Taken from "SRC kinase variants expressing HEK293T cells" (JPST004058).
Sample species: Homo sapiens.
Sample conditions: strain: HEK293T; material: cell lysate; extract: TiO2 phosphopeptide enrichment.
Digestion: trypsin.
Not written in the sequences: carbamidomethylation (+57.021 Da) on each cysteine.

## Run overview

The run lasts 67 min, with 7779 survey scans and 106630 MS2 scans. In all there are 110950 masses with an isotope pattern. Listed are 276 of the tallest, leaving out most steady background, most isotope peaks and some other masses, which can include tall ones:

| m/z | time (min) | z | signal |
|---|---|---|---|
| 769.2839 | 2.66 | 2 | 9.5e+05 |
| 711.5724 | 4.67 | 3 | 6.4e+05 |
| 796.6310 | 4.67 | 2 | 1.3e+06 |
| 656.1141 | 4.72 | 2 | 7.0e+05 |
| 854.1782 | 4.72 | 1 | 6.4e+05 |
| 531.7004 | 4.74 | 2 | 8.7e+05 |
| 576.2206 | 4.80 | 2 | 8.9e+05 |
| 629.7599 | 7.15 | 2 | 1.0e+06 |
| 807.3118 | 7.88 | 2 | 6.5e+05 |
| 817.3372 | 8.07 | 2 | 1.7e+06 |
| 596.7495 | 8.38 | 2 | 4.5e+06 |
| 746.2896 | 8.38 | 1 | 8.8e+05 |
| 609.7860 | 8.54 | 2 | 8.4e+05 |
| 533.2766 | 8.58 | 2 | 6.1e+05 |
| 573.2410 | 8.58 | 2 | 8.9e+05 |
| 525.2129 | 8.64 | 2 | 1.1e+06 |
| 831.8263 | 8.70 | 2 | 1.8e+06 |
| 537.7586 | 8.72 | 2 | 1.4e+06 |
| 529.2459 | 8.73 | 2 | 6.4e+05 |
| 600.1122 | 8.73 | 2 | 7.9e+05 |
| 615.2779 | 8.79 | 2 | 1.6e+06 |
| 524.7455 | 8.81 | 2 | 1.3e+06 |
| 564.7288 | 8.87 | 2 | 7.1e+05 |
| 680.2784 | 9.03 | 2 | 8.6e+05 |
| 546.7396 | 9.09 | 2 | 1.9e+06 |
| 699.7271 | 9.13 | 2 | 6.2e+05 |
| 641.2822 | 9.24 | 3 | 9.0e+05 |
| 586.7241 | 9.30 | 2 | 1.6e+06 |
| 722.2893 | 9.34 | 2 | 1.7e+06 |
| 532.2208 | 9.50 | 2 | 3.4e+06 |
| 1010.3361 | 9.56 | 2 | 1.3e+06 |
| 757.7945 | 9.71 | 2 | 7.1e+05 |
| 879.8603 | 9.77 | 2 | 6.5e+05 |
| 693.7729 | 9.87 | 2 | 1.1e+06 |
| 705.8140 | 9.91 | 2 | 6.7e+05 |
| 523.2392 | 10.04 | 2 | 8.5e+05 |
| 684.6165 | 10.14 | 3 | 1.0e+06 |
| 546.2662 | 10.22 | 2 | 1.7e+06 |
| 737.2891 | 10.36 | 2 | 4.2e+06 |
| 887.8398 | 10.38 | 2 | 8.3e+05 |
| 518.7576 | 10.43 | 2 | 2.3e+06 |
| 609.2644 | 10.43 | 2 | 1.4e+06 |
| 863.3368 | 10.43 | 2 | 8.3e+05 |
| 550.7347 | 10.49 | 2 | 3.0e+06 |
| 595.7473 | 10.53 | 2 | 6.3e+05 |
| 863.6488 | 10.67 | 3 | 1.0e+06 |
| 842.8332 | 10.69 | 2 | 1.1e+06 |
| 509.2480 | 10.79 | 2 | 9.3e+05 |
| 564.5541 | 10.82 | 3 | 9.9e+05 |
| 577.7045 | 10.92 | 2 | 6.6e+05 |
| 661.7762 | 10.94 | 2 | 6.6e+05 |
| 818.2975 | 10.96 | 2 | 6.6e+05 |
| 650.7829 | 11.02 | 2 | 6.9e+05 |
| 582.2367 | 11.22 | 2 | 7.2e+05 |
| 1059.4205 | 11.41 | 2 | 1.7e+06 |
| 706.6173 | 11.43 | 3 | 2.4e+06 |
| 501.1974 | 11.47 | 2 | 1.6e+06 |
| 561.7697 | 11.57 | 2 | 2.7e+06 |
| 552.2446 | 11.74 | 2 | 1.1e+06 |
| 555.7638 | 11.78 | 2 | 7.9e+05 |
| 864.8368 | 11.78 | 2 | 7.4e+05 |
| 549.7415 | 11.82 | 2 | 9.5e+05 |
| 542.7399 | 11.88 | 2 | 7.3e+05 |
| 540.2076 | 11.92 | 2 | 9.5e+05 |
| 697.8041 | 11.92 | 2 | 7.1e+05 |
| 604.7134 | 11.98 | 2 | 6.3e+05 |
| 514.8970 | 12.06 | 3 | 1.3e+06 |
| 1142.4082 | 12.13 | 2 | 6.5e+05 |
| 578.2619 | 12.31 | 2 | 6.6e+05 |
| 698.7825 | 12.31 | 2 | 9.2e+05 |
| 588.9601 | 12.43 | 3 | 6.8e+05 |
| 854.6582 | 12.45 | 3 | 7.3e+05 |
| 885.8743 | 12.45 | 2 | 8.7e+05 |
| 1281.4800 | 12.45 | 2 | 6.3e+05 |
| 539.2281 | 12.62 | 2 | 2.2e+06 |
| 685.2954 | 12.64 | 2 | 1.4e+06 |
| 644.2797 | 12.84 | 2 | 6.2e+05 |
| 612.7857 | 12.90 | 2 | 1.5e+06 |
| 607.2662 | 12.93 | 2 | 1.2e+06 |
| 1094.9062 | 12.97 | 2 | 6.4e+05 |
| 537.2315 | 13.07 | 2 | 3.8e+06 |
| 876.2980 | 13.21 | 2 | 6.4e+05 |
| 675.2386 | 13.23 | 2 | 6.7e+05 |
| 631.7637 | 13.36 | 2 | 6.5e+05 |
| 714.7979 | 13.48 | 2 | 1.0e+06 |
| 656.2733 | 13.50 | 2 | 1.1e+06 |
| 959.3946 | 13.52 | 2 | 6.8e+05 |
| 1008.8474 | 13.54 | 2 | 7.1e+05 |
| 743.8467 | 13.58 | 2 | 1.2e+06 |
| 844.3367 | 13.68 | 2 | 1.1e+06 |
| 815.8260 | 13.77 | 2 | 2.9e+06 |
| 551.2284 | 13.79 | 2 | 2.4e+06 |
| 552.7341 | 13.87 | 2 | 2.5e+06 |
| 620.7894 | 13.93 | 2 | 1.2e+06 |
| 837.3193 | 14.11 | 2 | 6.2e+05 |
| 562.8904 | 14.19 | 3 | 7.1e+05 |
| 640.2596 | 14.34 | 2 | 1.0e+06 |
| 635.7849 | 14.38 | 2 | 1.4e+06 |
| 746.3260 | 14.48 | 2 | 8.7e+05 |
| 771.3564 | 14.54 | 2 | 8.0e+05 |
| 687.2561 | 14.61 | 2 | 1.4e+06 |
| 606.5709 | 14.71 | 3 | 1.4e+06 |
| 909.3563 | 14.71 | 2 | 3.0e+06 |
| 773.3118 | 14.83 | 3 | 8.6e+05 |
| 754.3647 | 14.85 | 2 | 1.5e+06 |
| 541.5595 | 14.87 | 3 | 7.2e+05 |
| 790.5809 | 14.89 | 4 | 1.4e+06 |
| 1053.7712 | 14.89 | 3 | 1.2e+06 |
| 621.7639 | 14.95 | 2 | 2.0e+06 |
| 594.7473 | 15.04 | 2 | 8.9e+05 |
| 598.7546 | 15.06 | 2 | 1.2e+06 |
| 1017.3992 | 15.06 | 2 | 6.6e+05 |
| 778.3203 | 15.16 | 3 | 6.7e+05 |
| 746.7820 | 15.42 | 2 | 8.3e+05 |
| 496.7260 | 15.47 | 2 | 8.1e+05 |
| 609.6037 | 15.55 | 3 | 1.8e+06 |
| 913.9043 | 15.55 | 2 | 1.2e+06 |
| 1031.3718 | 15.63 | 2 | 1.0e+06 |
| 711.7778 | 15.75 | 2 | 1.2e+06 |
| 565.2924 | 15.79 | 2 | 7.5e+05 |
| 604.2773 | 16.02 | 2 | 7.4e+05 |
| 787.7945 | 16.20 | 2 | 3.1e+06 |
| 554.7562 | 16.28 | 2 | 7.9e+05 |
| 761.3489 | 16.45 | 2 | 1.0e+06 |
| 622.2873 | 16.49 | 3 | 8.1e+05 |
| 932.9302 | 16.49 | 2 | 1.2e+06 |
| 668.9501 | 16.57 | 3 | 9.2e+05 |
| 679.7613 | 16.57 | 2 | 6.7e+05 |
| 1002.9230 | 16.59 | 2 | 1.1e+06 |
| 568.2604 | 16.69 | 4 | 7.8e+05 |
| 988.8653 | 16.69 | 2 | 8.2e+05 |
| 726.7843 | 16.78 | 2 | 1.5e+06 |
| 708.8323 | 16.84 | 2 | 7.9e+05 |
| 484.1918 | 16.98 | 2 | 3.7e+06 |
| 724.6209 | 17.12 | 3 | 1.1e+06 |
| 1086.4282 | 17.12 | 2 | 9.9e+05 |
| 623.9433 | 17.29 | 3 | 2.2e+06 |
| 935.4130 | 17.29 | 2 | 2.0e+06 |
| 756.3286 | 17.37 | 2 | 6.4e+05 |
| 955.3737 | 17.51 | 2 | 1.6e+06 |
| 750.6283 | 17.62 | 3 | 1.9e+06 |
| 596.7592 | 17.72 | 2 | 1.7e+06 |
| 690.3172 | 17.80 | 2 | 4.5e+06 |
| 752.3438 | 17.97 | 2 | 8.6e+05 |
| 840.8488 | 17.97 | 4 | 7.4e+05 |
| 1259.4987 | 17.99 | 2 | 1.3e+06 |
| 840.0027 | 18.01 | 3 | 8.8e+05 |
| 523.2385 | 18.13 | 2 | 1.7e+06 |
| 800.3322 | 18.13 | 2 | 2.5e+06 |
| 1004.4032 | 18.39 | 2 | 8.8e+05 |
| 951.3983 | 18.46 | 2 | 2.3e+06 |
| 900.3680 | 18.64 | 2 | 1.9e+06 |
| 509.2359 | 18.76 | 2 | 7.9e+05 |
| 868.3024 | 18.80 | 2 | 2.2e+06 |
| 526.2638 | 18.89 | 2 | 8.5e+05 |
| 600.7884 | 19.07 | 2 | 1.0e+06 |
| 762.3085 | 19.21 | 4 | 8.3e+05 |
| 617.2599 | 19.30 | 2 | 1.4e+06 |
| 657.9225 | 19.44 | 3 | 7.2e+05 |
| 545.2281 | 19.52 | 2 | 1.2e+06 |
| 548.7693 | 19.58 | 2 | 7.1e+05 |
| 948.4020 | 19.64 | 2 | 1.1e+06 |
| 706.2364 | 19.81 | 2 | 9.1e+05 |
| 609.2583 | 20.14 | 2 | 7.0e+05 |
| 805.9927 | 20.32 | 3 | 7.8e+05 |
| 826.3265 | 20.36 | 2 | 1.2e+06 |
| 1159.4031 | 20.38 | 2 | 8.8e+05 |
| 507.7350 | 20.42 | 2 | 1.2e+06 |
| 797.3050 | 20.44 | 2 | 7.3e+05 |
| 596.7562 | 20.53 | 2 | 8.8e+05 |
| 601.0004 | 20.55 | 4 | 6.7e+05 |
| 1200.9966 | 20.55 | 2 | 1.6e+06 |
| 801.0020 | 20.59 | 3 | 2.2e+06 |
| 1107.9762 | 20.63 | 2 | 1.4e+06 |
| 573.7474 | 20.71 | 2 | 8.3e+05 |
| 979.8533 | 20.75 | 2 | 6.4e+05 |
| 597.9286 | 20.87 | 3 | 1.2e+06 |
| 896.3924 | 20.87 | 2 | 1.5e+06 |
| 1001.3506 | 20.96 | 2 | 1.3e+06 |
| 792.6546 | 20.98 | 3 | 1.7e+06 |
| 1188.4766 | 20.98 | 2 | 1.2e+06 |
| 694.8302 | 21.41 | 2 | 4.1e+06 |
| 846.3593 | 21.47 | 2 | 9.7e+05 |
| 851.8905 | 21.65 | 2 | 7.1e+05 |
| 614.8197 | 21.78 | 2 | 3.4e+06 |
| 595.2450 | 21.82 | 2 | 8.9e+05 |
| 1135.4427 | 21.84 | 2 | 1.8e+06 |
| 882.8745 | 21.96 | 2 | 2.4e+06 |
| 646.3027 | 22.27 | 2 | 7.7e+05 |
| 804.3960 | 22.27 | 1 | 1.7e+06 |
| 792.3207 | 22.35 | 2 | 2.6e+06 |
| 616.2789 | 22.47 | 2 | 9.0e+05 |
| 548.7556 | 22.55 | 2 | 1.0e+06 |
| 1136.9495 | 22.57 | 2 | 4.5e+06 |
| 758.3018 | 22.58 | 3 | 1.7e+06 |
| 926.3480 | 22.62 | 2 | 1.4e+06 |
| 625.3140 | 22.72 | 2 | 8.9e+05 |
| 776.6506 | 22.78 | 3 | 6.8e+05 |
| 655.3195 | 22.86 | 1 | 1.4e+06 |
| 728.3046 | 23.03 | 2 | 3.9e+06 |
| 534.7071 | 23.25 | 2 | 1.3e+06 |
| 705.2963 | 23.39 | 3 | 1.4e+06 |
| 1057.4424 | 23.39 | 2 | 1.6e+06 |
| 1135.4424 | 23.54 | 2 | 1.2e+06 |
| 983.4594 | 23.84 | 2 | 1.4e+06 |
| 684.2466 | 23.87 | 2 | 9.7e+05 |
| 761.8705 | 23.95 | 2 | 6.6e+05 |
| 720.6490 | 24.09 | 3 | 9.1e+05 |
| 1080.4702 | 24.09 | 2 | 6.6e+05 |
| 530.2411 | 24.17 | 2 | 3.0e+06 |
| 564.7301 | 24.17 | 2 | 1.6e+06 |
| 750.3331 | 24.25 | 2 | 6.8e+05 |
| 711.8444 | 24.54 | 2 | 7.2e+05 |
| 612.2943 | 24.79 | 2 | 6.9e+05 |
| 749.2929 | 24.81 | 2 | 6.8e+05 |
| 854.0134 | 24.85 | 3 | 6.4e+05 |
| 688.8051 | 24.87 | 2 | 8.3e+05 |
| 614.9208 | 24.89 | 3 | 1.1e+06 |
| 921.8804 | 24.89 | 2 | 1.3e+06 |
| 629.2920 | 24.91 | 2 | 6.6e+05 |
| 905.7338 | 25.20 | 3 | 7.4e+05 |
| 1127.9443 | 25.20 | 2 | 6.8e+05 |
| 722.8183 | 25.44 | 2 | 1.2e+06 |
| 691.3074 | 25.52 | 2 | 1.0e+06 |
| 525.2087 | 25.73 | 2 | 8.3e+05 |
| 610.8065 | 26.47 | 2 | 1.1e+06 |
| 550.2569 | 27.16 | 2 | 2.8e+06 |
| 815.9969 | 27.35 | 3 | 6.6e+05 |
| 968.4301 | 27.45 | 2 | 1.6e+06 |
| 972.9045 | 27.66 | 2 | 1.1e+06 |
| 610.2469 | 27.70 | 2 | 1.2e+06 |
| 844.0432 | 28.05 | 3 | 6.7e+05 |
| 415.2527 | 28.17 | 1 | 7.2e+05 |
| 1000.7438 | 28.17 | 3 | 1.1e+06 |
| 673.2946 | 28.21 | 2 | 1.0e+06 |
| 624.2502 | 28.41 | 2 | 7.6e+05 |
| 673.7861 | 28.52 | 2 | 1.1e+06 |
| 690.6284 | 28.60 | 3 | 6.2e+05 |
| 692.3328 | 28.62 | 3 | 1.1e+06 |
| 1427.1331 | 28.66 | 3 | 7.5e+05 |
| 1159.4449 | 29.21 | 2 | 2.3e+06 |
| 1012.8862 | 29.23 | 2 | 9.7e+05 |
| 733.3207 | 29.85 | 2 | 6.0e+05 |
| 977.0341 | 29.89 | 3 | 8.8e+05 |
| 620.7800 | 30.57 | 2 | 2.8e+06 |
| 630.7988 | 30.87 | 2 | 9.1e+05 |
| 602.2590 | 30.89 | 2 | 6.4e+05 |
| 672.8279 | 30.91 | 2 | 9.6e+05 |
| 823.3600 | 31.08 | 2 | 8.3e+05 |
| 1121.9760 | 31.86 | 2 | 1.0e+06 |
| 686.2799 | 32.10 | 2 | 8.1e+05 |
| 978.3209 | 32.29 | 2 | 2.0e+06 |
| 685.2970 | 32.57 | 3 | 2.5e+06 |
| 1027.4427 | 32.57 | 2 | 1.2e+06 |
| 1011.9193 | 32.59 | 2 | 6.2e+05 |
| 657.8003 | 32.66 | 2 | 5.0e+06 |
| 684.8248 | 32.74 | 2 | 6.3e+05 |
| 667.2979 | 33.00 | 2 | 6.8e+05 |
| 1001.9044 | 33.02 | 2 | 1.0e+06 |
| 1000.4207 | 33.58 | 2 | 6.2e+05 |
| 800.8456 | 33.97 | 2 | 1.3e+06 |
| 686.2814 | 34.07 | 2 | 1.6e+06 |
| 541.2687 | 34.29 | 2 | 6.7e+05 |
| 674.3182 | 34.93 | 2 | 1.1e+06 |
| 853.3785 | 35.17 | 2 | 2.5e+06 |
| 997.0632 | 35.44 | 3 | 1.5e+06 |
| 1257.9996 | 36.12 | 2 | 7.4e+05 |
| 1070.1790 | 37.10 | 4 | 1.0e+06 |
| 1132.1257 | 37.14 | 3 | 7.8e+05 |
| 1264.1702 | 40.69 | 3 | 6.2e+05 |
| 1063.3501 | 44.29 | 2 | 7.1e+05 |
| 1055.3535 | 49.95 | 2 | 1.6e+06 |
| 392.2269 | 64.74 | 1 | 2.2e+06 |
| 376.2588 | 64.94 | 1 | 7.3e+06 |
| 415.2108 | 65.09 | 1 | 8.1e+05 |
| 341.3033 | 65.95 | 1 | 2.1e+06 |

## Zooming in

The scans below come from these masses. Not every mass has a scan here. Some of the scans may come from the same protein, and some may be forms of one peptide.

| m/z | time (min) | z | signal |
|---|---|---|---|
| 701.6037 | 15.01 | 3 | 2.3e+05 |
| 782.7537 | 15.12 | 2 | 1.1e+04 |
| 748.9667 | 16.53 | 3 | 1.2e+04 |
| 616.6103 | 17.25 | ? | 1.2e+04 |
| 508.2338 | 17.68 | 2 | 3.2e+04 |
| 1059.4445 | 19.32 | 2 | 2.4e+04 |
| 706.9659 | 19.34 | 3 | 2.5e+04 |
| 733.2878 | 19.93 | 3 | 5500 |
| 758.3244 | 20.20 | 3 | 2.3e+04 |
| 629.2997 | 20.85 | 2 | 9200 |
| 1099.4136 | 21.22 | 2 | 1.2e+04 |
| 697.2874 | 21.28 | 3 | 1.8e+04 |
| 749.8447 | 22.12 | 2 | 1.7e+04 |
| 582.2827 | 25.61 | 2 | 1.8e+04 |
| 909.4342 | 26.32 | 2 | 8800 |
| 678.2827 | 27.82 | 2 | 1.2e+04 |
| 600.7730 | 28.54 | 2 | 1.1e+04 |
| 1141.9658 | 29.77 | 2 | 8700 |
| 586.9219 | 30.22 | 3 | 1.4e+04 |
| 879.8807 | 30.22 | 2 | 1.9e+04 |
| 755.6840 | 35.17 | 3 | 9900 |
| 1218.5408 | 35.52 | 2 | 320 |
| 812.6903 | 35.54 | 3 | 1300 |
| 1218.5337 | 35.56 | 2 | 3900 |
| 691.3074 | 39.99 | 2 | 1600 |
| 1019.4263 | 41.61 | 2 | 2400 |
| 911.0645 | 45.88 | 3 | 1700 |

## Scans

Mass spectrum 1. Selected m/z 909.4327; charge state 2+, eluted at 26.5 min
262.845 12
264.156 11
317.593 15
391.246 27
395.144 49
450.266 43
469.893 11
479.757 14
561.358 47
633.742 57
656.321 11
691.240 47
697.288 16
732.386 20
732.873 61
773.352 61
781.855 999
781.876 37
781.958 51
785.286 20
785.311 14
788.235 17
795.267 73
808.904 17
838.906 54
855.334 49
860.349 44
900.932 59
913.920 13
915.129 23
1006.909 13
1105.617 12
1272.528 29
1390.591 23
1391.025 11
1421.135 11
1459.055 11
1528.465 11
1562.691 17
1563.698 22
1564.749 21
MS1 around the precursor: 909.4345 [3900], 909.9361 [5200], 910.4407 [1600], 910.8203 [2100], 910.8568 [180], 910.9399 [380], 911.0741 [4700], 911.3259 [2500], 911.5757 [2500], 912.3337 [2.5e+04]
Marked peaks: 450.266 -> b5 | 773.352 -> y12-NH3++ | 781.855 -> y12++ | 900.932 -> parent-NH3++ | 1390.591 -> b12 | 1562.691 -> y12 | 1563.698 -> y12 iso1
Call: AAIPPPVY[+79.9663]EEQDRPR (prob. 0.60)
Source protein: Splicing factor 45 (RBM17, Q96I25), if the peptide is right

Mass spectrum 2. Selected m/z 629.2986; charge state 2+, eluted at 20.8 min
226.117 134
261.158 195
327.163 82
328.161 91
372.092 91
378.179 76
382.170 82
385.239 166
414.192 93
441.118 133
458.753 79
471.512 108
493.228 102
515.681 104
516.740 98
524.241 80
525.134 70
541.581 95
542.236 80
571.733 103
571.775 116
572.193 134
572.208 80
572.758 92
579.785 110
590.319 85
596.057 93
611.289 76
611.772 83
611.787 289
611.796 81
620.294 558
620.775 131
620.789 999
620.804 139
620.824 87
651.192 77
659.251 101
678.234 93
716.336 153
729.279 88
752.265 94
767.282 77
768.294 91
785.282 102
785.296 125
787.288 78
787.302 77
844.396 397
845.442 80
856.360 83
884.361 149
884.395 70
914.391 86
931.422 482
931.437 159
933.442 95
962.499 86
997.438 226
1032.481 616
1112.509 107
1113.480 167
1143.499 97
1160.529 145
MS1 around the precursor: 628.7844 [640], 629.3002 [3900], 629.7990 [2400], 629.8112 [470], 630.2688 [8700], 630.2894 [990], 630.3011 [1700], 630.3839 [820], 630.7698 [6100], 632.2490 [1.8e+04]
Marked peaks: 226.117 -> b2 | 261.158 -> y2 | 327.163 -> b3 | 372.092 -> int GAY[+79.9663] | 414.192 -> b4 | 516.740 -> y9++ | 524.241 -> b6-H2O | 571.775 -> y10-H2O++ | 620.294 -> parent-H2O++ | 620.789 -> parent-NH3++ | 716.336 -> y5 | 767.282 -> b7-H2O | 785.282 -> b7 | 844.396 -> y7 | 856.360 -> a8 | 884.361 -> b8 | 914.391 -> y8-NH3 | 931.422 -> y8 | 997.438 -> b9 | 1032.481 -> y9 | 1143.499 -> y10-NH3 | 1160.529 -> y10
Call: PQTSGAY[+79.9663]VLNK (prob. 0.99)
Source protein: RNA-binding protein 27 (RBM27, Q9P2N5)

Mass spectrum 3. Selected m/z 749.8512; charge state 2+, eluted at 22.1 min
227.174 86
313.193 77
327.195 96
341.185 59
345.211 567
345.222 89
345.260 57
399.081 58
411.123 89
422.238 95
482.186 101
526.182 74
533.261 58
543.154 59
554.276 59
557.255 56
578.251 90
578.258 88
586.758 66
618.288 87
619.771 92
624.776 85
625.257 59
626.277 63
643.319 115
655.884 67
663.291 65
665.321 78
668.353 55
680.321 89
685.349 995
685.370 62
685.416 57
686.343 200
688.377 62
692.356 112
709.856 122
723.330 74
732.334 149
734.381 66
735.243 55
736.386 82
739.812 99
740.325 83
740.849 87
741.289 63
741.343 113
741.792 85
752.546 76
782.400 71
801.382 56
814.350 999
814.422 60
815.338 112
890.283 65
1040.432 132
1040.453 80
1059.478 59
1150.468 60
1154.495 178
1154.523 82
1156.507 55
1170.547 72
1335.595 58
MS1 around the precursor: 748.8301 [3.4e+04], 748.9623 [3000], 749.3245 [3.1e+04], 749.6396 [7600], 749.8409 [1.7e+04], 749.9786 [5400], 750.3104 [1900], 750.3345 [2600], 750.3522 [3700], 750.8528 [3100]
Marked peaks: 345.211 -> y3 | 482.186 -> b3-NH3 | 626.277 -> b10++ | 685.349 -> y6 | 740.849 -> parent-H2O++ | 741.343 -> parent-NH3++ | 814.350 -> b6 | 1040.453 -> b8 | 1154.495 -> b9
Call: VRY[+79.9663]SLDPENPTK (prob. 0.85)
Source protein: Large ribosomal subunit protein uL22 (RPL17, P18621)

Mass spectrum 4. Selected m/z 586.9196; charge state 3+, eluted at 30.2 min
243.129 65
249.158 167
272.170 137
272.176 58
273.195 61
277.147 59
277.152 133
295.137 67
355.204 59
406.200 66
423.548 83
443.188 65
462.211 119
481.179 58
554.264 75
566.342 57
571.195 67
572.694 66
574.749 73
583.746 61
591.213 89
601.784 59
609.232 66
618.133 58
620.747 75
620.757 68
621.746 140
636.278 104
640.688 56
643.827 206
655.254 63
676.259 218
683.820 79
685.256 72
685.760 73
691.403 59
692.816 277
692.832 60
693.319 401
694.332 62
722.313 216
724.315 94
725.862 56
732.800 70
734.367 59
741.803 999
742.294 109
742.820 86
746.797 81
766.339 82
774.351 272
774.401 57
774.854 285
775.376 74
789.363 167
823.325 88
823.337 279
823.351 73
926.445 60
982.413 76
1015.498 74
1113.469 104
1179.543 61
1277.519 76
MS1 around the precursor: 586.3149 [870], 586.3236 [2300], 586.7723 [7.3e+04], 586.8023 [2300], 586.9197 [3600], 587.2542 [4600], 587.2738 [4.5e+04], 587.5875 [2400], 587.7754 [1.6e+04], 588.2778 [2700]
Marked peaks: 249.158 -> a2 | 272.170 -> y2 | 277.152 -> b2 | 355.204 -> y3-H3PO4 | 554.264 -> parent-H3PO4+++ | 620.747 -> y10++ | 636.278 -> y11-H3PO4++ | 676.259 -> y11-H2O++ | 685.256 -> y11++ | 685.760 -> y11++ iso1 | 692.816 -> y12-H3PO4++ | 693.319 -> y12-H3PO4++ iso1 | 732.800 -> y12-H2O++ | 741.803 -> y12++ | 774.351 -> y13-H3PO4++ | 774.854 -> y13-H3PO4++ iso1 | 789.363 -> y7-H3PO4 | 823.337 -> y13++
Call: IYLESEHGS[+79.9663]PLT[+79.9663]PR (prob. 0.98)
Source protein: BCL11 transcription factor A (BCL11A, Q9H165)

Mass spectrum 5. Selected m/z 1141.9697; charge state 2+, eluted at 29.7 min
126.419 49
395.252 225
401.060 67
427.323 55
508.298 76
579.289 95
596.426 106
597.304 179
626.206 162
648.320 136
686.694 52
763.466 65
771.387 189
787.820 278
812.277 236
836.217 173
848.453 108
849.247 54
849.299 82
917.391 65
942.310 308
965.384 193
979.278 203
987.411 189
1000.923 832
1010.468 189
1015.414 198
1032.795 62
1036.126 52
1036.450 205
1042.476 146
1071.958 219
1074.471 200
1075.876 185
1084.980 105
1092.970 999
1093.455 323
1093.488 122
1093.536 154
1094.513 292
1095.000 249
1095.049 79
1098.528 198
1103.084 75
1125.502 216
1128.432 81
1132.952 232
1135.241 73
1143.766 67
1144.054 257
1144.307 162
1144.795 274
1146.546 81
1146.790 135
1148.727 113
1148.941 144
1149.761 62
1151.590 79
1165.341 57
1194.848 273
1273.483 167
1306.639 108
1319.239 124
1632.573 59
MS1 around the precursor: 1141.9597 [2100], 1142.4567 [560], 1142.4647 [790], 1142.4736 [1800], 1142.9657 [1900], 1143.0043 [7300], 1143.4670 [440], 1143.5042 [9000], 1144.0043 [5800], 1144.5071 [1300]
Marked peaks: 626.206 -> b5 | 812.277 -> b7 | 848.453 -> y7 | 979.278 -> b8 | 1092.970 -> parent-H3PO4++ | 1132.952 -> parent-H2O++
Call: S[+79.9663]KSQDADS[+79.9663]PGSSGAPENLTFK (prob. 0.45)
Source protein: Afadin (AFDN, P55196), if the peptide is right

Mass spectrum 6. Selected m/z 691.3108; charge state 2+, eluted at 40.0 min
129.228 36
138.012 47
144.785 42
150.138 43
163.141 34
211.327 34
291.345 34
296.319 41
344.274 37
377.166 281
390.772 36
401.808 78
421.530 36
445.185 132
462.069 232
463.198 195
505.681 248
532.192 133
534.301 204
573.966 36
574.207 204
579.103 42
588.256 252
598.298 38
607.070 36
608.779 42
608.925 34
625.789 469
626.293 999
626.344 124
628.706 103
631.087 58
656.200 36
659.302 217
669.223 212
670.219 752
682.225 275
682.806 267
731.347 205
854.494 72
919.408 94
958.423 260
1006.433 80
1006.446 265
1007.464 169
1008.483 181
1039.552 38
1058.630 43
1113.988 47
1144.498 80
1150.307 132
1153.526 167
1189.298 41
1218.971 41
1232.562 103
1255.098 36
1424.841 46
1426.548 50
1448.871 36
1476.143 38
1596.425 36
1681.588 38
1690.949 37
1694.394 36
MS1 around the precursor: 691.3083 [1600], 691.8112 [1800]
Marked peaks: 445.185 -> b4-H2O | 463.198 -> b4 | 625.789 -> y10++ | 682.806 -> parent-NH3++ | 919.408 -> y7 | 1006.446 -> y8 | 1153.526 -> y9 | 1232.562 -> y10-H2O
Call: MPFSVY[+79.9663]STLEK (prob. 0.90)
Source protein: BCL11 transcription factor A (BCL11A, Q9H165) (or a close relative)

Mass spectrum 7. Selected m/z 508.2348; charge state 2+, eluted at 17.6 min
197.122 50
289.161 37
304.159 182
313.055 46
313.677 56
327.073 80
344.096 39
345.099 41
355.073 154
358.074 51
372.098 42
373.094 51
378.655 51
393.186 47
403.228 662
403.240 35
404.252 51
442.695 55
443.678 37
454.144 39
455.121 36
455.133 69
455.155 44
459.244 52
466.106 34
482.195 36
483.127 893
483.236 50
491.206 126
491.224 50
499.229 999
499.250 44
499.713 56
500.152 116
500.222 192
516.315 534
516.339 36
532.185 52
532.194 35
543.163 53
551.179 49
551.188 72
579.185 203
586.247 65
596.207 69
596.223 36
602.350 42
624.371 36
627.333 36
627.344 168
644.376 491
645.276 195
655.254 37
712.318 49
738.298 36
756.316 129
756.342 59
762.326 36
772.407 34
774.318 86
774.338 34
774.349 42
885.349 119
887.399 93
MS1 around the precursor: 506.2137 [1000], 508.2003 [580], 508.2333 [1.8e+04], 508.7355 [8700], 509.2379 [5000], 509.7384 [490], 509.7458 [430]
Marked peaks: 304.159 -> y2 | 344.096 -> a2 | 355.073 -> b2-NH3 | 372.098 -> b2 | 403.228 -> y3 | 459.244 -> parent-H3PO4++ | 483.127 -> b3-NH3 | 499.229 -> parent-H2O++ | 499.713 -> parent-NH3++ | 500.152 -> b3 | 516.315 -> y4 | 596.207 -> b4-NH3 | 627.344 -> y5-NH3 | 644.376 -> y5 | 712.318 -> b5 | 887.399 -> y6
Call: QY[+79.9663]QIVER (prob. 0.99)
Source protein: Chromodomain-helicase-DNA-binding protein 1 (CHD1, O14646) (or a close relative)

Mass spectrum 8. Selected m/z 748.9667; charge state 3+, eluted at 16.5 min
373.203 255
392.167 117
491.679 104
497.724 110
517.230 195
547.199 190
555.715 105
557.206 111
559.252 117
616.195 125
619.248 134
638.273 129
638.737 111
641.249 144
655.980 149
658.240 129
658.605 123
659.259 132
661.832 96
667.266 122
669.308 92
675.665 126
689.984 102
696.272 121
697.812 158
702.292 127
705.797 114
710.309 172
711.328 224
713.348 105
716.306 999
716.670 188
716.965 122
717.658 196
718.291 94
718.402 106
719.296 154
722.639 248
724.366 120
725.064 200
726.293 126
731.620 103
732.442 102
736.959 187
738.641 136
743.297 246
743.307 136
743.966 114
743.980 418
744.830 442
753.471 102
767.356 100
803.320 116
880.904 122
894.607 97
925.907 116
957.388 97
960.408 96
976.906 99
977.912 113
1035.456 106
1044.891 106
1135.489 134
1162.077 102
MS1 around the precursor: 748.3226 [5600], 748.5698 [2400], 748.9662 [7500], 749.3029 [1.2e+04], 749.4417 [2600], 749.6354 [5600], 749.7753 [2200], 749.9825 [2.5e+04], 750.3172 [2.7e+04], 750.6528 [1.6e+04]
Marked peaks: 491.679 -> y7++ | 547.199 -> y8-NH3++ | 555.715 -> y8++ | 641.249 -> y5-H2O | 659.259 -> y5 | 669.308 -> y11-H3PO4++ | 696.272 -> y17+++ | 710.309 -> b13++ | 716.306 -> parent-H3PO4+++ | 718.291 -> y11++ | 743.297 -> parent-NH3+++ | 744.830 -> b14-H3PO4++ | 960.408 -> y16++ | 1135.489 -> b11
Call: ASS[+79.9663]SGPRSPLDQRS[+79.9663]PY[+79.9663]GSR (prob. 0.15); or AS[+79.9663]SSGPRSPLDQRS[+79.9663]PY[+79.9663]GSR (prob. 0.10); or ASSSGPRS[+79.9663]PLDQRS[+79.9663]PY[+79.9663]GSR (prob. 0.10); or ASS[+79.9663]SGPRSPLDQRS[+79.9663]PYGS[+79.9663]R (prob. 0.10)
Source protein: Chromodomain-helicase-DNA-binding protein 1 (CHD1, O14646), if the peptide is right

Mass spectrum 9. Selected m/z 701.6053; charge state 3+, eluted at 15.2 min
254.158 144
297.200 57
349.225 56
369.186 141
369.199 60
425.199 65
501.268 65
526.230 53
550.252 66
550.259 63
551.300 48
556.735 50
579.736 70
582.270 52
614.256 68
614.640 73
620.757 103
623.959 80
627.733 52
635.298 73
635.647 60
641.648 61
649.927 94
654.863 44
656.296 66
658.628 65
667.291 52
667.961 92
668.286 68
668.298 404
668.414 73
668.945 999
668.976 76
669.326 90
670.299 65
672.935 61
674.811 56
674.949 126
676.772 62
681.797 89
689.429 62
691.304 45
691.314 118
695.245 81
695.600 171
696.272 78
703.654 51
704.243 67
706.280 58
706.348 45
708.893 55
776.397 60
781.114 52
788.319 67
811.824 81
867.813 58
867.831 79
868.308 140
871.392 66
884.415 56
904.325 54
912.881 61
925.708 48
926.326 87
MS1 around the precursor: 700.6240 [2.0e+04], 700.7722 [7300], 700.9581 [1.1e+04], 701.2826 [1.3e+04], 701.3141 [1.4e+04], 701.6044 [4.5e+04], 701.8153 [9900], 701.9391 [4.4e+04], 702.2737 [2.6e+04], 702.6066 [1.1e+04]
Marked peaks: 254.158 -> b2 | 369.186 -> b3 | 425.199 -> y6-H2O++ | 620.757 -> y9++ | 668.945 -> parent-H3PO4+++ | 695.600 -> parent-H2O+++ | 867.813 -> y13++
Call: RPDPDS[+79.9663]DEDEDYERER (prob. 0.45); or RPDPDSDEDEDY[+79.9663]ERER (prob. 0.15)
Source protein: Splicing factor 45 (RBM17, Q96I25), if the peptide is right

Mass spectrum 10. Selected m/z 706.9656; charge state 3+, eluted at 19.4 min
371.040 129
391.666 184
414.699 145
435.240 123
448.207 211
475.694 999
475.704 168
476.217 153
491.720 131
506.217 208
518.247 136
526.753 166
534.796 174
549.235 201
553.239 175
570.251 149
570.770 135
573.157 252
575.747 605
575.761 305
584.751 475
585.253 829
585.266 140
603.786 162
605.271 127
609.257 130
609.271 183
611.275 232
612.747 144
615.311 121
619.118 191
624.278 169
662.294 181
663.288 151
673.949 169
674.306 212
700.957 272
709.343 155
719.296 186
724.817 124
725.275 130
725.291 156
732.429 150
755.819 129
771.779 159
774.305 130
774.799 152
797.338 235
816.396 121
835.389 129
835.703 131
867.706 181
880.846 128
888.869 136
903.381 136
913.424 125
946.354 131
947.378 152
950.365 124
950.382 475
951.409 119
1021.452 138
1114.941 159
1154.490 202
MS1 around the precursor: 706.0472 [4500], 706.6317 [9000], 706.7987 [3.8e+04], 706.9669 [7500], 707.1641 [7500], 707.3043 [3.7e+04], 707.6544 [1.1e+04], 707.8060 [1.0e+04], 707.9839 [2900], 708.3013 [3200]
Marked peaks: nothing assigned
Call: no reliable match

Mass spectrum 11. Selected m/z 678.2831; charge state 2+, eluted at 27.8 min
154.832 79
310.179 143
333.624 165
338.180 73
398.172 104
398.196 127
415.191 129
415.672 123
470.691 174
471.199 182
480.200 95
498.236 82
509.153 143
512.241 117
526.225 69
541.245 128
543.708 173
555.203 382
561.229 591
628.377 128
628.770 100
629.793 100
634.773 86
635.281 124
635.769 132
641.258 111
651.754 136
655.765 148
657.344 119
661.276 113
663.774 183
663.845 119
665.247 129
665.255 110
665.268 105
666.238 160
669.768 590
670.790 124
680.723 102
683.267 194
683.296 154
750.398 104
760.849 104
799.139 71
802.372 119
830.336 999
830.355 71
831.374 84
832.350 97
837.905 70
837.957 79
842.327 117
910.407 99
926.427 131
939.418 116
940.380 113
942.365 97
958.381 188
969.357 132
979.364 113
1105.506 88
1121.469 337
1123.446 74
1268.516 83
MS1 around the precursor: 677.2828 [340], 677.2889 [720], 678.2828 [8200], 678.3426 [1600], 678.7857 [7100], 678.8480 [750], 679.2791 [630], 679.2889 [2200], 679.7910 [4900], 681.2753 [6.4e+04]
Marked peaks: 333.624 -> y4-NH3++ | 398.172 -> b3 | 415.672 -> y5++ | 498.236 -> a4 | 509.153 -> int QHY[+79.9663] | 526.225 -> b4 | 555.203 -> y3 | 561.229 -> y7++ | 634.773 -> y8++ | 635.281 -> y8++ iso1 | 665.255 -> y4-H2O | 666.238 -> y4-NH3 | 669.768 -> parent-NH3++ | 683.267 -> y4 | 830.336 -> y5 | 958.381 -> y6 | 1121.469 -> y7 | 1268.516 -> y8
Call: SFYQFQHY[+79.9663]R (prob. 0.99)
Source protein: Exosome RNA helicase MTR4 (MTREX, P42285)

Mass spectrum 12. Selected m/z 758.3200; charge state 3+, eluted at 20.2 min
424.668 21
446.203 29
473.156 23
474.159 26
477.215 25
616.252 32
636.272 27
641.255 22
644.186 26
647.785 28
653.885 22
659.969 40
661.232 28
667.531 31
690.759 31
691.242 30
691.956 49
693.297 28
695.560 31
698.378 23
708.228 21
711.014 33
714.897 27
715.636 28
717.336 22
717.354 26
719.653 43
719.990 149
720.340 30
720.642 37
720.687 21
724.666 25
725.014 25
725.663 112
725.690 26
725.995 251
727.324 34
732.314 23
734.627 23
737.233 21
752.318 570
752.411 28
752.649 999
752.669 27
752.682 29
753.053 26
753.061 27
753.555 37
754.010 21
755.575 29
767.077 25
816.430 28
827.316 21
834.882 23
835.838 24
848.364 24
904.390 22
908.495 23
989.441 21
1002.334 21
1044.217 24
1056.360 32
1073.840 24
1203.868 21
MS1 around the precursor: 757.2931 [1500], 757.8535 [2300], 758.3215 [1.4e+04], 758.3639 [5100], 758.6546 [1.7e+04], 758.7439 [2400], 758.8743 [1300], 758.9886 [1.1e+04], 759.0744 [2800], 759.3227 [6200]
Marked peaks: 691.956 -> y17+++ | 708.228 -> b6-NH3 | 715.636 -> y18+++ | 717.336 -> y12++ | 725.663 -> parent-H3PO4+++ | 725.995 -> parent-H3PO4+++ iso1 | 752.318 -> parent-H2O+++ | 752.649 -> parent-NH3+++ | 848.364 -> y7
Call: QAS[+79.9663]DKDDRPFQGEDVENSR (prob. 0.55)
Source protein: Afadin (AFDN, P55196), if the peptide is right

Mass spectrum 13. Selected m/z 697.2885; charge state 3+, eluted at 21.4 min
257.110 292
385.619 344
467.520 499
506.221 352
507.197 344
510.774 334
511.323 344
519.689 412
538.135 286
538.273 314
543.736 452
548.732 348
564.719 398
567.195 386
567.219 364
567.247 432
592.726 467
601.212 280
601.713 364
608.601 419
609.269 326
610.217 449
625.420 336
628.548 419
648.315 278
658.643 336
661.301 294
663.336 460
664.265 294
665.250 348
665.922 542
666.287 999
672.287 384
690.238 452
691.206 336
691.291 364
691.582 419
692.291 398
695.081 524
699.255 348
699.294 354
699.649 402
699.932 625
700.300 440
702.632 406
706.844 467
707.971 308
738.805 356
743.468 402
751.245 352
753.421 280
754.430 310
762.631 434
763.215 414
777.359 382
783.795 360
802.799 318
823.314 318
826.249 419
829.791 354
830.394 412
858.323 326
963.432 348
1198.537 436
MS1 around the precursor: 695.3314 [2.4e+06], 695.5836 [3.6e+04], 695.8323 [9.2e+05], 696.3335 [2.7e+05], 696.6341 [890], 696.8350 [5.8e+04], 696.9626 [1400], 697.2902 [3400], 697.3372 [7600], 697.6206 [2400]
Marked peaks: 519.689 -> b9-H2O++ | 543.736 -> b11-H3PO4++ | 592.726 -> b11++ | 648.315 -> y6 | 691.291 -> parent-H2O+++ | 777.359 -> y7 | 858.323 -> b16++ | 963.432 -> y9
Call: KDS[+79.9663]NELSDSAGEEDSADLK (prob. 0.40); or KDSNELS[+79.9663]DSAGEEDSADLK (prob. 0.35); or KDSNELSDS[+79.9663]AGEEDSADLK (prob. 0.15)
Source protein: ATPase MORC2 (MORC2, Q9Y6X9)

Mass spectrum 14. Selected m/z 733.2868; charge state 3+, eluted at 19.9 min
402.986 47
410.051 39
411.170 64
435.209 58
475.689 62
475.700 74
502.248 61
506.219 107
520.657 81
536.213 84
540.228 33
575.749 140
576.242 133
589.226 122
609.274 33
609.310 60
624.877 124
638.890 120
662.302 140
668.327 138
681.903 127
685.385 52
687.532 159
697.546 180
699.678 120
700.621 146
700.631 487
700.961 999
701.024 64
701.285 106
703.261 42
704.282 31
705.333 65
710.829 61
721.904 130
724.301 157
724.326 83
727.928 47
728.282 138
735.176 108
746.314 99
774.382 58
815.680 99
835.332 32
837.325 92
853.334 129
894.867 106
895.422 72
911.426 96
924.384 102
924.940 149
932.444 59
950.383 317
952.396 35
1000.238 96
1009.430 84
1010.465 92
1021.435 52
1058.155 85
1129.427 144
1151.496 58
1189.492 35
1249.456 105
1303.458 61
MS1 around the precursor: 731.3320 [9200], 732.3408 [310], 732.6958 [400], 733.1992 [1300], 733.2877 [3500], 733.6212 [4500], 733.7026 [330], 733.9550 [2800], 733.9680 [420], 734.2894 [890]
Marked peaks: 411.170 -> y3 | 475.700 -> y8++ | 540.228 -> b9-H3PO4++ | 575.749 -> b10-H3PO4++ | 589.226 -> b9++ | 609.274 -> y5 | 700.631 -> parent-H3PO4+++ | 700.961 -> parent-H3PO4+++ iso1 | 724.301 -> y6 | 746.314 -> b13-H3PO4++ | 835.332 -> y7-H2O | 853.334 -> y7 | 895.422 -> b7 | 950.383 -> y8 | 1021.435 -> y9 | 1303.458 -> y11
Call: RKNS[+79.9663]TDLDS[+79.9663]APEDPTS[+79.9663]PK (prob. 0.30); or RKNST[+79.9663]DLDS[+79.9663]APEDPTS[+79.9663]PK (prob. 0.15)
Source protein: Protein capicua homolog (CIC, Q96RK0), if the peptide is right

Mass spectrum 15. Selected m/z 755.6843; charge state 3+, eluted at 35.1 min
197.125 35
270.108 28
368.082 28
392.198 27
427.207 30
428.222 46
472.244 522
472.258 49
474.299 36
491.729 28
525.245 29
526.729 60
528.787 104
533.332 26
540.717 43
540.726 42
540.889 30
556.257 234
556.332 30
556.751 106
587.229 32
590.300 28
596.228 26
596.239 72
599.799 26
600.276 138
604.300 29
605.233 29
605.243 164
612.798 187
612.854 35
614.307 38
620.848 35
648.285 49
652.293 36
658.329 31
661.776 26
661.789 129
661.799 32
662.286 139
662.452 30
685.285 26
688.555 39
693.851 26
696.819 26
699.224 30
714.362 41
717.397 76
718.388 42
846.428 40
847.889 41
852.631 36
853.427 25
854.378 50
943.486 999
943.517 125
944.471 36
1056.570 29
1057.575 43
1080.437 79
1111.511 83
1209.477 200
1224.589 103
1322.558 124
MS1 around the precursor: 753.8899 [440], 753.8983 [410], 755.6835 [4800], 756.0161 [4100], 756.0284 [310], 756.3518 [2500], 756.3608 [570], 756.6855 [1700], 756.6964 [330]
Marked peaks: nothing assigned
Call: no confident match

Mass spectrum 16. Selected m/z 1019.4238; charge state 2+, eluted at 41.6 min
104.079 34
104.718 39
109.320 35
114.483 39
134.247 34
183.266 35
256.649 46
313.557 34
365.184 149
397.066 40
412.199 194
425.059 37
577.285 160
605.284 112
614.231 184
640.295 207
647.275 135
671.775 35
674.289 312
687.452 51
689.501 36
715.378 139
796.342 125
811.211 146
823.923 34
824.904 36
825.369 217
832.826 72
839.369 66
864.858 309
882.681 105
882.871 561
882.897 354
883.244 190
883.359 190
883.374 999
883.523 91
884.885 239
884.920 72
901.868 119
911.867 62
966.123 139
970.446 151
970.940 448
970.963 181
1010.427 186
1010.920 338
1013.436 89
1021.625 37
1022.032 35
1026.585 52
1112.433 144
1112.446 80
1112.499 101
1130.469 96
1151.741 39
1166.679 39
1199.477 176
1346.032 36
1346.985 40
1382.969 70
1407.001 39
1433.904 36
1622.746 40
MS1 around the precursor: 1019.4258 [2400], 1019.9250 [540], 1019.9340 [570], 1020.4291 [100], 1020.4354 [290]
Marked peaks: 674.289 -> b6-H2O | 839.369 -> b7 | 882.871 -> y16++ | 970.446 -> parent-H3PO4++ | 1010.427 -> parent-H2O++ | 1010.920 -> parent-NH3++ | 1013.436 -> b9 | 1112.446 -> y10 | 1199.477 -> y11
Call: WSPAYSFSSDSPLDSS[+79.9663]PK (prob. 0.50); or WSPAYSFSSDSPLDS[+79.9663]SPK (prob. 0.25); or WSPAYSFSSDS[+79.9663]PLDSSPK (prob. 0.15)
Source protein: Diacylglycerol lipase-beta (DAGLB, Q8NCG7)

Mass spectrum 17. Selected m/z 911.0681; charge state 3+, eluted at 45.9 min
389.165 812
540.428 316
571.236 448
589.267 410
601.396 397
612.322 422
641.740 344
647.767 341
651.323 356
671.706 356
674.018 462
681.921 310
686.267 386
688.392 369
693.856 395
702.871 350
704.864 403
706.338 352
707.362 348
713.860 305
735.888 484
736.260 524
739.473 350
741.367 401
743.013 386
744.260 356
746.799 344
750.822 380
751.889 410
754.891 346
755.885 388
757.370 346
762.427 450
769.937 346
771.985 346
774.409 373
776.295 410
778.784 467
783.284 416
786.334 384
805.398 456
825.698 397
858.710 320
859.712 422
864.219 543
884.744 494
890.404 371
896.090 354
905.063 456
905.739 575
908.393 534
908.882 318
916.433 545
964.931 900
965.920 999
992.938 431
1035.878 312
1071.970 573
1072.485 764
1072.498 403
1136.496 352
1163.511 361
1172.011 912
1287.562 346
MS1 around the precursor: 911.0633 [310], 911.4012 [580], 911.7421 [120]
Marked peaks: 389.165 -> b4 | 571.236 -> b6-H2O | 686.267 -> b7-H2O | 905.063 -> parent-H2O+++ | 908.393 -> y14++ | 916.433 -> b9 | 964.931 -> y15++ | 1071.970 -> y17++ | 1136.496 -> y18++ | 1163.511 -> y19-NH3++ | 1172.011 -> y19++
Call: TGTEAEDVLGELEY[+79.9663]DKVPY[+79.9663]SSLR (prob. 0.55)
Source protein: Protein capicua homolog (CIC, Q96RK0), if the peptide is right

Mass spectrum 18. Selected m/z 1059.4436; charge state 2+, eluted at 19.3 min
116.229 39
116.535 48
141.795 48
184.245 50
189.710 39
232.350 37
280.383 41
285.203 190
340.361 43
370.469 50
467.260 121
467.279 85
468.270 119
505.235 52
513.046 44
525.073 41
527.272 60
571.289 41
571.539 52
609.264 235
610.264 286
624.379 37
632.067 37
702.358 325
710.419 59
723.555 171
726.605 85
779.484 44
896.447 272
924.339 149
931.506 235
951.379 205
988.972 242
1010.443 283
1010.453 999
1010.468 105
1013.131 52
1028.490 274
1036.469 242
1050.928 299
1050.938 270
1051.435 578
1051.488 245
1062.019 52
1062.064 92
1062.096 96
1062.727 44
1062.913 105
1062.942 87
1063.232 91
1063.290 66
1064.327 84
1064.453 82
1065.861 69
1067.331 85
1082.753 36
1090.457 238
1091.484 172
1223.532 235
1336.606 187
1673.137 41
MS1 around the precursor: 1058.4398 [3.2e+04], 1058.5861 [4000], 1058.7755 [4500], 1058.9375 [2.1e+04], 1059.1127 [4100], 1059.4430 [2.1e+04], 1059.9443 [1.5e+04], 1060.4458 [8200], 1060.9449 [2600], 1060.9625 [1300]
Marked peaks: 285.203 -> b2 | 468.270 -> b4-H2O | 609.264 -> y5 | 702.358 -> b6 | 1010.453 -> parent-H3PO4++ | 1050.928 -> parent-NH3++ | 1051.435 -> parent-NH3++ iso1 | 1090.457 -> y10-H3PO4
Call: RKNSTDLDS[+79.9663]APEDPTS[+79.9663]PK (prob. 0.40); or RKNS[+79.9663]TDLDSAPEDPTS[+79.9663]PK (prob. 0.10); or RKNSTDLDS[+79.9663]APEDPT[+79.9663]SPK (prob. 0.05)
Source protein: Protein capicua homolog (CIC, Q96RK0), if the peptide is right

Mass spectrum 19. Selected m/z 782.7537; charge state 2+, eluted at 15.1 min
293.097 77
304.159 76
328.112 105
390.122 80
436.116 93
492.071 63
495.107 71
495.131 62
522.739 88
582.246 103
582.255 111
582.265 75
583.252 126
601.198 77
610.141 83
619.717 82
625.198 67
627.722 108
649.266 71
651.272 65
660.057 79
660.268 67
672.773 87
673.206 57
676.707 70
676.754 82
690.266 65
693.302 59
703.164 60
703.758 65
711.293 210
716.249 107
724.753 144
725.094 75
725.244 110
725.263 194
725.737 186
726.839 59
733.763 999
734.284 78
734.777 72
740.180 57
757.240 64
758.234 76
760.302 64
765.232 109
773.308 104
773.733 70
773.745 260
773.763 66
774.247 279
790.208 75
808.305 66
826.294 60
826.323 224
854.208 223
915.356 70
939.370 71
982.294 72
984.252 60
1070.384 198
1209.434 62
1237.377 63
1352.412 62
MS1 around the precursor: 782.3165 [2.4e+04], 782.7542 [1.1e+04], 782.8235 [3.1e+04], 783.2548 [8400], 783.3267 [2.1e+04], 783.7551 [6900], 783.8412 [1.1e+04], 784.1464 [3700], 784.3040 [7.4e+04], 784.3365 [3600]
Marked peaks: 304.159 -> y2 | 328.112 -> b3 | 495.107 -> b4 | 582.255 -> y4 | 610.141 -> b5 | 627.722 -> y10-H3PO4++ | 676.707 -> y10++ | 711.293 -> y5 | 725.244 -> y11++ | 733.763 -> parent-H3PO4++ | 773.745 -> parent-H2O++ | 774.247 -> parent-NH3++ | 808.305 -> y6-H2O | 826.323 -> y6 | 854.208 -> b7 | 1070.384 -> y8 | 1237.377 -> y9 | 1352.412 -> y10
Call: DPDS[+79.9663]DEDEDYER (prob. 0.99)
Source protein: Splicing factor 45 (RBM17, Q96I25)

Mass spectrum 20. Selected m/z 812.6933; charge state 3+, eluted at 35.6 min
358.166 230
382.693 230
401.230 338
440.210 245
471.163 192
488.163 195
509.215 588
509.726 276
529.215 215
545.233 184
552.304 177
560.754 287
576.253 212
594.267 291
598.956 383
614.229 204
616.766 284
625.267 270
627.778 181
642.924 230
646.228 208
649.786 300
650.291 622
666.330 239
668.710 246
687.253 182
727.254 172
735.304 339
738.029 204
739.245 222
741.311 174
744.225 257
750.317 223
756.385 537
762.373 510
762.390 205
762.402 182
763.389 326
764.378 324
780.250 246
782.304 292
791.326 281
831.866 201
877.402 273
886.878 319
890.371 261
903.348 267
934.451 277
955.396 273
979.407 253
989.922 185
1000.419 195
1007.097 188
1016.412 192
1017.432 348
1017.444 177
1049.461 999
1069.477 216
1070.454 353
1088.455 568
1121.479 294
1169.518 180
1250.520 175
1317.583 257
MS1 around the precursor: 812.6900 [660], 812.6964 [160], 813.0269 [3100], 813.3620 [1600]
Marked peaks: 358.166 -> b5 | 560.754 -> y11++ | 616.766 -> y12-NH3++ | 625.267 -> y12++ | 756.385 -> b9-H2O | 762.373 -> y7 | 877.402 -> y8 | 1017.432 -> b10 | 1049.461 -> y10 | 1070.454 -> b11-H2O | 1088.455 -> b11 | 1169.518 -> b12-H2O
Call: GATGATTTIY[+79.9663]AVEADGDPNAGFEK (prob. 0.85)
Source protein: Chromodomain-helicase-DNA-binding protein 1 (CHD1, O14646)

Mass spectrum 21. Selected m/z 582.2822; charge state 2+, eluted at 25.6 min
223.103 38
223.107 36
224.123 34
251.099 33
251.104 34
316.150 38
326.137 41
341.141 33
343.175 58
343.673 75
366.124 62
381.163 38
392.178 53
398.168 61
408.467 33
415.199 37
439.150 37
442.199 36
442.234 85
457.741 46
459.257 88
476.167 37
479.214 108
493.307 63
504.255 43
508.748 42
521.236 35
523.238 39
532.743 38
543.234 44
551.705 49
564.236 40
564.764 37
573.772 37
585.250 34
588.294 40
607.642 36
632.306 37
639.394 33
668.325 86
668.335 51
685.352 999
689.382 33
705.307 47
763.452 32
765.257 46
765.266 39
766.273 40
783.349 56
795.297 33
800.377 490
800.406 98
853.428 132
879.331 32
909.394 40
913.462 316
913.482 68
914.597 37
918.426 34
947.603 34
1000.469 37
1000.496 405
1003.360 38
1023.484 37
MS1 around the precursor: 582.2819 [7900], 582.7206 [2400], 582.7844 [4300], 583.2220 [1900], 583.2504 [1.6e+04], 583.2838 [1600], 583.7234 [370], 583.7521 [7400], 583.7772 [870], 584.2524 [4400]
Compared with scan 3, this peptide measures about 335.14 Da lighter. Recurring here: that scan's y6. Shifted by that mass: that scan's b6 to 479.214 (b4 here), b8 to 705.307 (b6 here).
Marked peaks: 223.107 -> a2 | 251.104 -> b2 | 316.150 -> int SLD | 343.175 -> y6++ | 392.178 -> y7-NH3++ | 442.234 -> y4-NH3 | 459.257 -> y4 | 479.214 -> b4 | 573.772 -> parent-NH3++ | 588.294 -> y5 | 668.325 -> y6-NH3 | 685.352 -> y6 | 705.307 -> b6 | 783.349 -> y7-NH3 | 800.377 -> y7 | 913.462 -> y8 | 1000.496 -> y9
Call: YSLDPENPTK (prob. 0.99)
Source protein: Large ribosomal subunit protein uL22 (RPL17, P18621)

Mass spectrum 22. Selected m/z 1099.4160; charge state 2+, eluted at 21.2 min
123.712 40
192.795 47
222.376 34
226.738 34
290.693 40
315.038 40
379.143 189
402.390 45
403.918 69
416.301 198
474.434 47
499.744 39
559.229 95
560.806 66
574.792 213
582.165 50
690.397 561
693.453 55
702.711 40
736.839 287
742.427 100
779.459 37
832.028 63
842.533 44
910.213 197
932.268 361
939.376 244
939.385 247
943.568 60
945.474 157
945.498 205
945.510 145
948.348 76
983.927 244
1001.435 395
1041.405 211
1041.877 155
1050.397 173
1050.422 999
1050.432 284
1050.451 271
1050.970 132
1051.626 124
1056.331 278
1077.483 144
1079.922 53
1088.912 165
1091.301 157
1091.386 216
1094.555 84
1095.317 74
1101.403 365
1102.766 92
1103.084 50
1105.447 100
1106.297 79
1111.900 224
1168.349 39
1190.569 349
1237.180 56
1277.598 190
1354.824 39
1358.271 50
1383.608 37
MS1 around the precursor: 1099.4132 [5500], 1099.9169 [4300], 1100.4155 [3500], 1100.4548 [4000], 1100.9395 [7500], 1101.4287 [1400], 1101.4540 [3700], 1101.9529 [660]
Marked peaks: 416.301 -> y3 | 1050.422 -> parent-H3PO4++ | 1190.569 -> y11 | 1277.598 -> y12
Call: DS[+79.9663]NELS[+79.9663]DSAGEEDSADLKR (prob. 0.55)
Source protein: ATPase MORC2 (MORC2, Q9Y6X9), if the peptide is right

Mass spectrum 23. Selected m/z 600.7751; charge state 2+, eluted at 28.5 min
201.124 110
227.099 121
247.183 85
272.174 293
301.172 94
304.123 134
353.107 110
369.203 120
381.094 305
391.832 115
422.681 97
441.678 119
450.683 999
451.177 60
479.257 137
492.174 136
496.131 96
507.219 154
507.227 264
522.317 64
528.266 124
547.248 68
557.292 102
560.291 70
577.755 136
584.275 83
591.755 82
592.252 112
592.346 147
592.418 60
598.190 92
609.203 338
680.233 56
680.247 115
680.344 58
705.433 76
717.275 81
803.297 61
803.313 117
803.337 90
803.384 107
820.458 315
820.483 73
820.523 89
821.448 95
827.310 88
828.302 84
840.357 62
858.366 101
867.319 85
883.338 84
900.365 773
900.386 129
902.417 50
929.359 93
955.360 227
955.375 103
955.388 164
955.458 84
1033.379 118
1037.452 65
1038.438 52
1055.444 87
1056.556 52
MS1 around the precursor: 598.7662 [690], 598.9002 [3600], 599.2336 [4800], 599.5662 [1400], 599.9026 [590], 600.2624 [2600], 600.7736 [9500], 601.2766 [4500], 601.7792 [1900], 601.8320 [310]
Marked peaks: 353.107 -> a2 | 381.094 -> b2 | 479.257 -> y8++ | 496.131 -> b3 | 592.252 -> parent-NH3++ | 592.346 -> y5 | 609.203 -> b4 | 680.247 -> b5 | 705.433 -> y6 | 820.458 -> y7 | 827.310 -> b6 | 955.375 -> b7
Call: Y[+79.9663]HDLAFQVK (prob. 0.99)
Source protein: Protein capicua homolog (CIC, Q96RK0)

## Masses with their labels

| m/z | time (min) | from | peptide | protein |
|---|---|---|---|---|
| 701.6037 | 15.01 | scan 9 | RPDPDS[+79.9663]DEDEDYERER (only a guess) | RBM17, if the peptide is right |
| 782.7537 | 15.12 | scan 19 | DPDS[+79.9663]DEDEDYER | RBM17 |
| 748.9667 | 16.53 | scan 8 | ASS[+79.9663]SGPRSPLDQRS[+79.9663]PY[+79.9663]GSR (only a guess) | CHD1, if the peptide is right |
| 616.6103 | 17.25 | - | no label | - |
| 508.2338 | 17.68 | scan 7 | QY[+79.9663]QIVER | CHD1 (or a close relative) |
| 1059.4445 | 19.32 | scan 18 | RKNSTDLDS[+79.9663]APEDPTS[+79.9663]PK (only a guess) | CIC, if the peptide is right |
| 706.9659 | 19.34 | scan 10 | no label | - |
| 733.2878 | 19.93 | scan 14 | RKNS[+79.9663]TDLDS[+79.9663]APEDPTS[+79.9663]PK (only a guess) | CIC, if the peptide is right |
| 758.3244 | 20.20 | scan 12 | QAS[+79.9663]DKDDRPFQGEDVENSR (uncertain) | AFDN, if the peptide is right |
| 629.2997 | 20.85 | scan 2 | PQTSGAY[+79.9663]VLNK | RBM27 |
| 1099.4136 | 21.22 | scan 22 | DS[+79.9663]NELS[+79.9663]DSAGEEDSADLKR (uncertain) | MORC2, if the peptide is right |
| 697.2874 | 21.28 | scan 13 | KDS[+79.9663]NELSDSAGEEDSADLK (site uncertain) | MORC2 |
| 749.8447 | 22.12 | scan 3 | VRY[+79.9663]SLDPENPTK | RPL17 |
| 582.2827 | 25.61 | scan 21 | YSLDPENPTK | RPL17 |
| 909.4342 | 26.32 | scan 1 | AAIPPPVY[+79.9663]EEQDRPR (uncertain) | RBM17, if the peptide is right |
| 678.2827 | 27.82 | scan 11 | SFYQFQHY[+79.9663]R | MTREX |
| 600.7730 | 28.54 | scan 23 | Y[+79.9663]HDLAFQVK | CIC |
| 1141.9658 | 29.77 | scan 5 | S[+79.9663]KSQDADS[+79.9663]PGSSGAPENLTFK (only a guess) | AFDN, if the peptide is right |
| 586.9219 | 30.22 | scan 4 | IYLESEHGS[+79.9663]PLT[+79.9663]PR | BCL11A |
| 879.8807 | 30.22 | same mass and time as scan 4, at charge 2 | IYLESEHGS[+79.9663]PLT[+79.9663]PR | BCL11A |
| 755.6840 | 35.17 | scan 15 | no label | - |
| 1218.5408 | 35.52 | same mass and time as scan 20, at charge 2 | GATGATTTIY[+79.9663]AVEADGDPNAGFEK | CHD1 |
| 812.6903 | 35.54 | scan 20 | GATGATTTIY[+79.9663]AVEADGDPNAGFEK | CHD1 |
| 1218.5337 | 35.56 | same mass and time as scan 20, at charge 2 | GATGATTTIY[+79.9663]AVEADGDPNAGFEK | CHD1 |
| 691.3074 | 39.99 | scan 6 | MPFSVY[+79.9663]STLEK | BCL11A (or a close relative) |
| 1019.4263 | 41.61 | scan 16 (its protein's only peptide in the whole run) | WSPAYSFSSDSPLDSS[+79.9663]PK (site uncertain) | DAGLB (rests on one peptide) |
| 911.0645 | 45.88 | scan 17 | TGTEAEDVLGELEY[+79.9663]DKVPY[+79.9663]SSLR (uncertain) | CIC, if the peptide is right |

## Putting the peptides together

- Scans 3 and 21: 2 peptides of Large ribosomal subunit protein uL22 (RPL17, P18621). These scans cover residues 2-13 of its 184 residues.
- Scans 4 and 6: 2 peptides of BCL11 transcription factor A (BCL11A, Q9H165). These scans cover residues 197-210 and 807-817 of its 835 residues. 1 of the peptides could also come from a close relative.
- Scans 7 and 20: 2 peptides of Chromodomain-helicase-DNA-binding protein 1 (CHD1, O14646). These scans cover residues 286-309 and 387-393 of its 1710 residues. 1 of the peptides could also come from a close relative. Scan 8 may belong here too.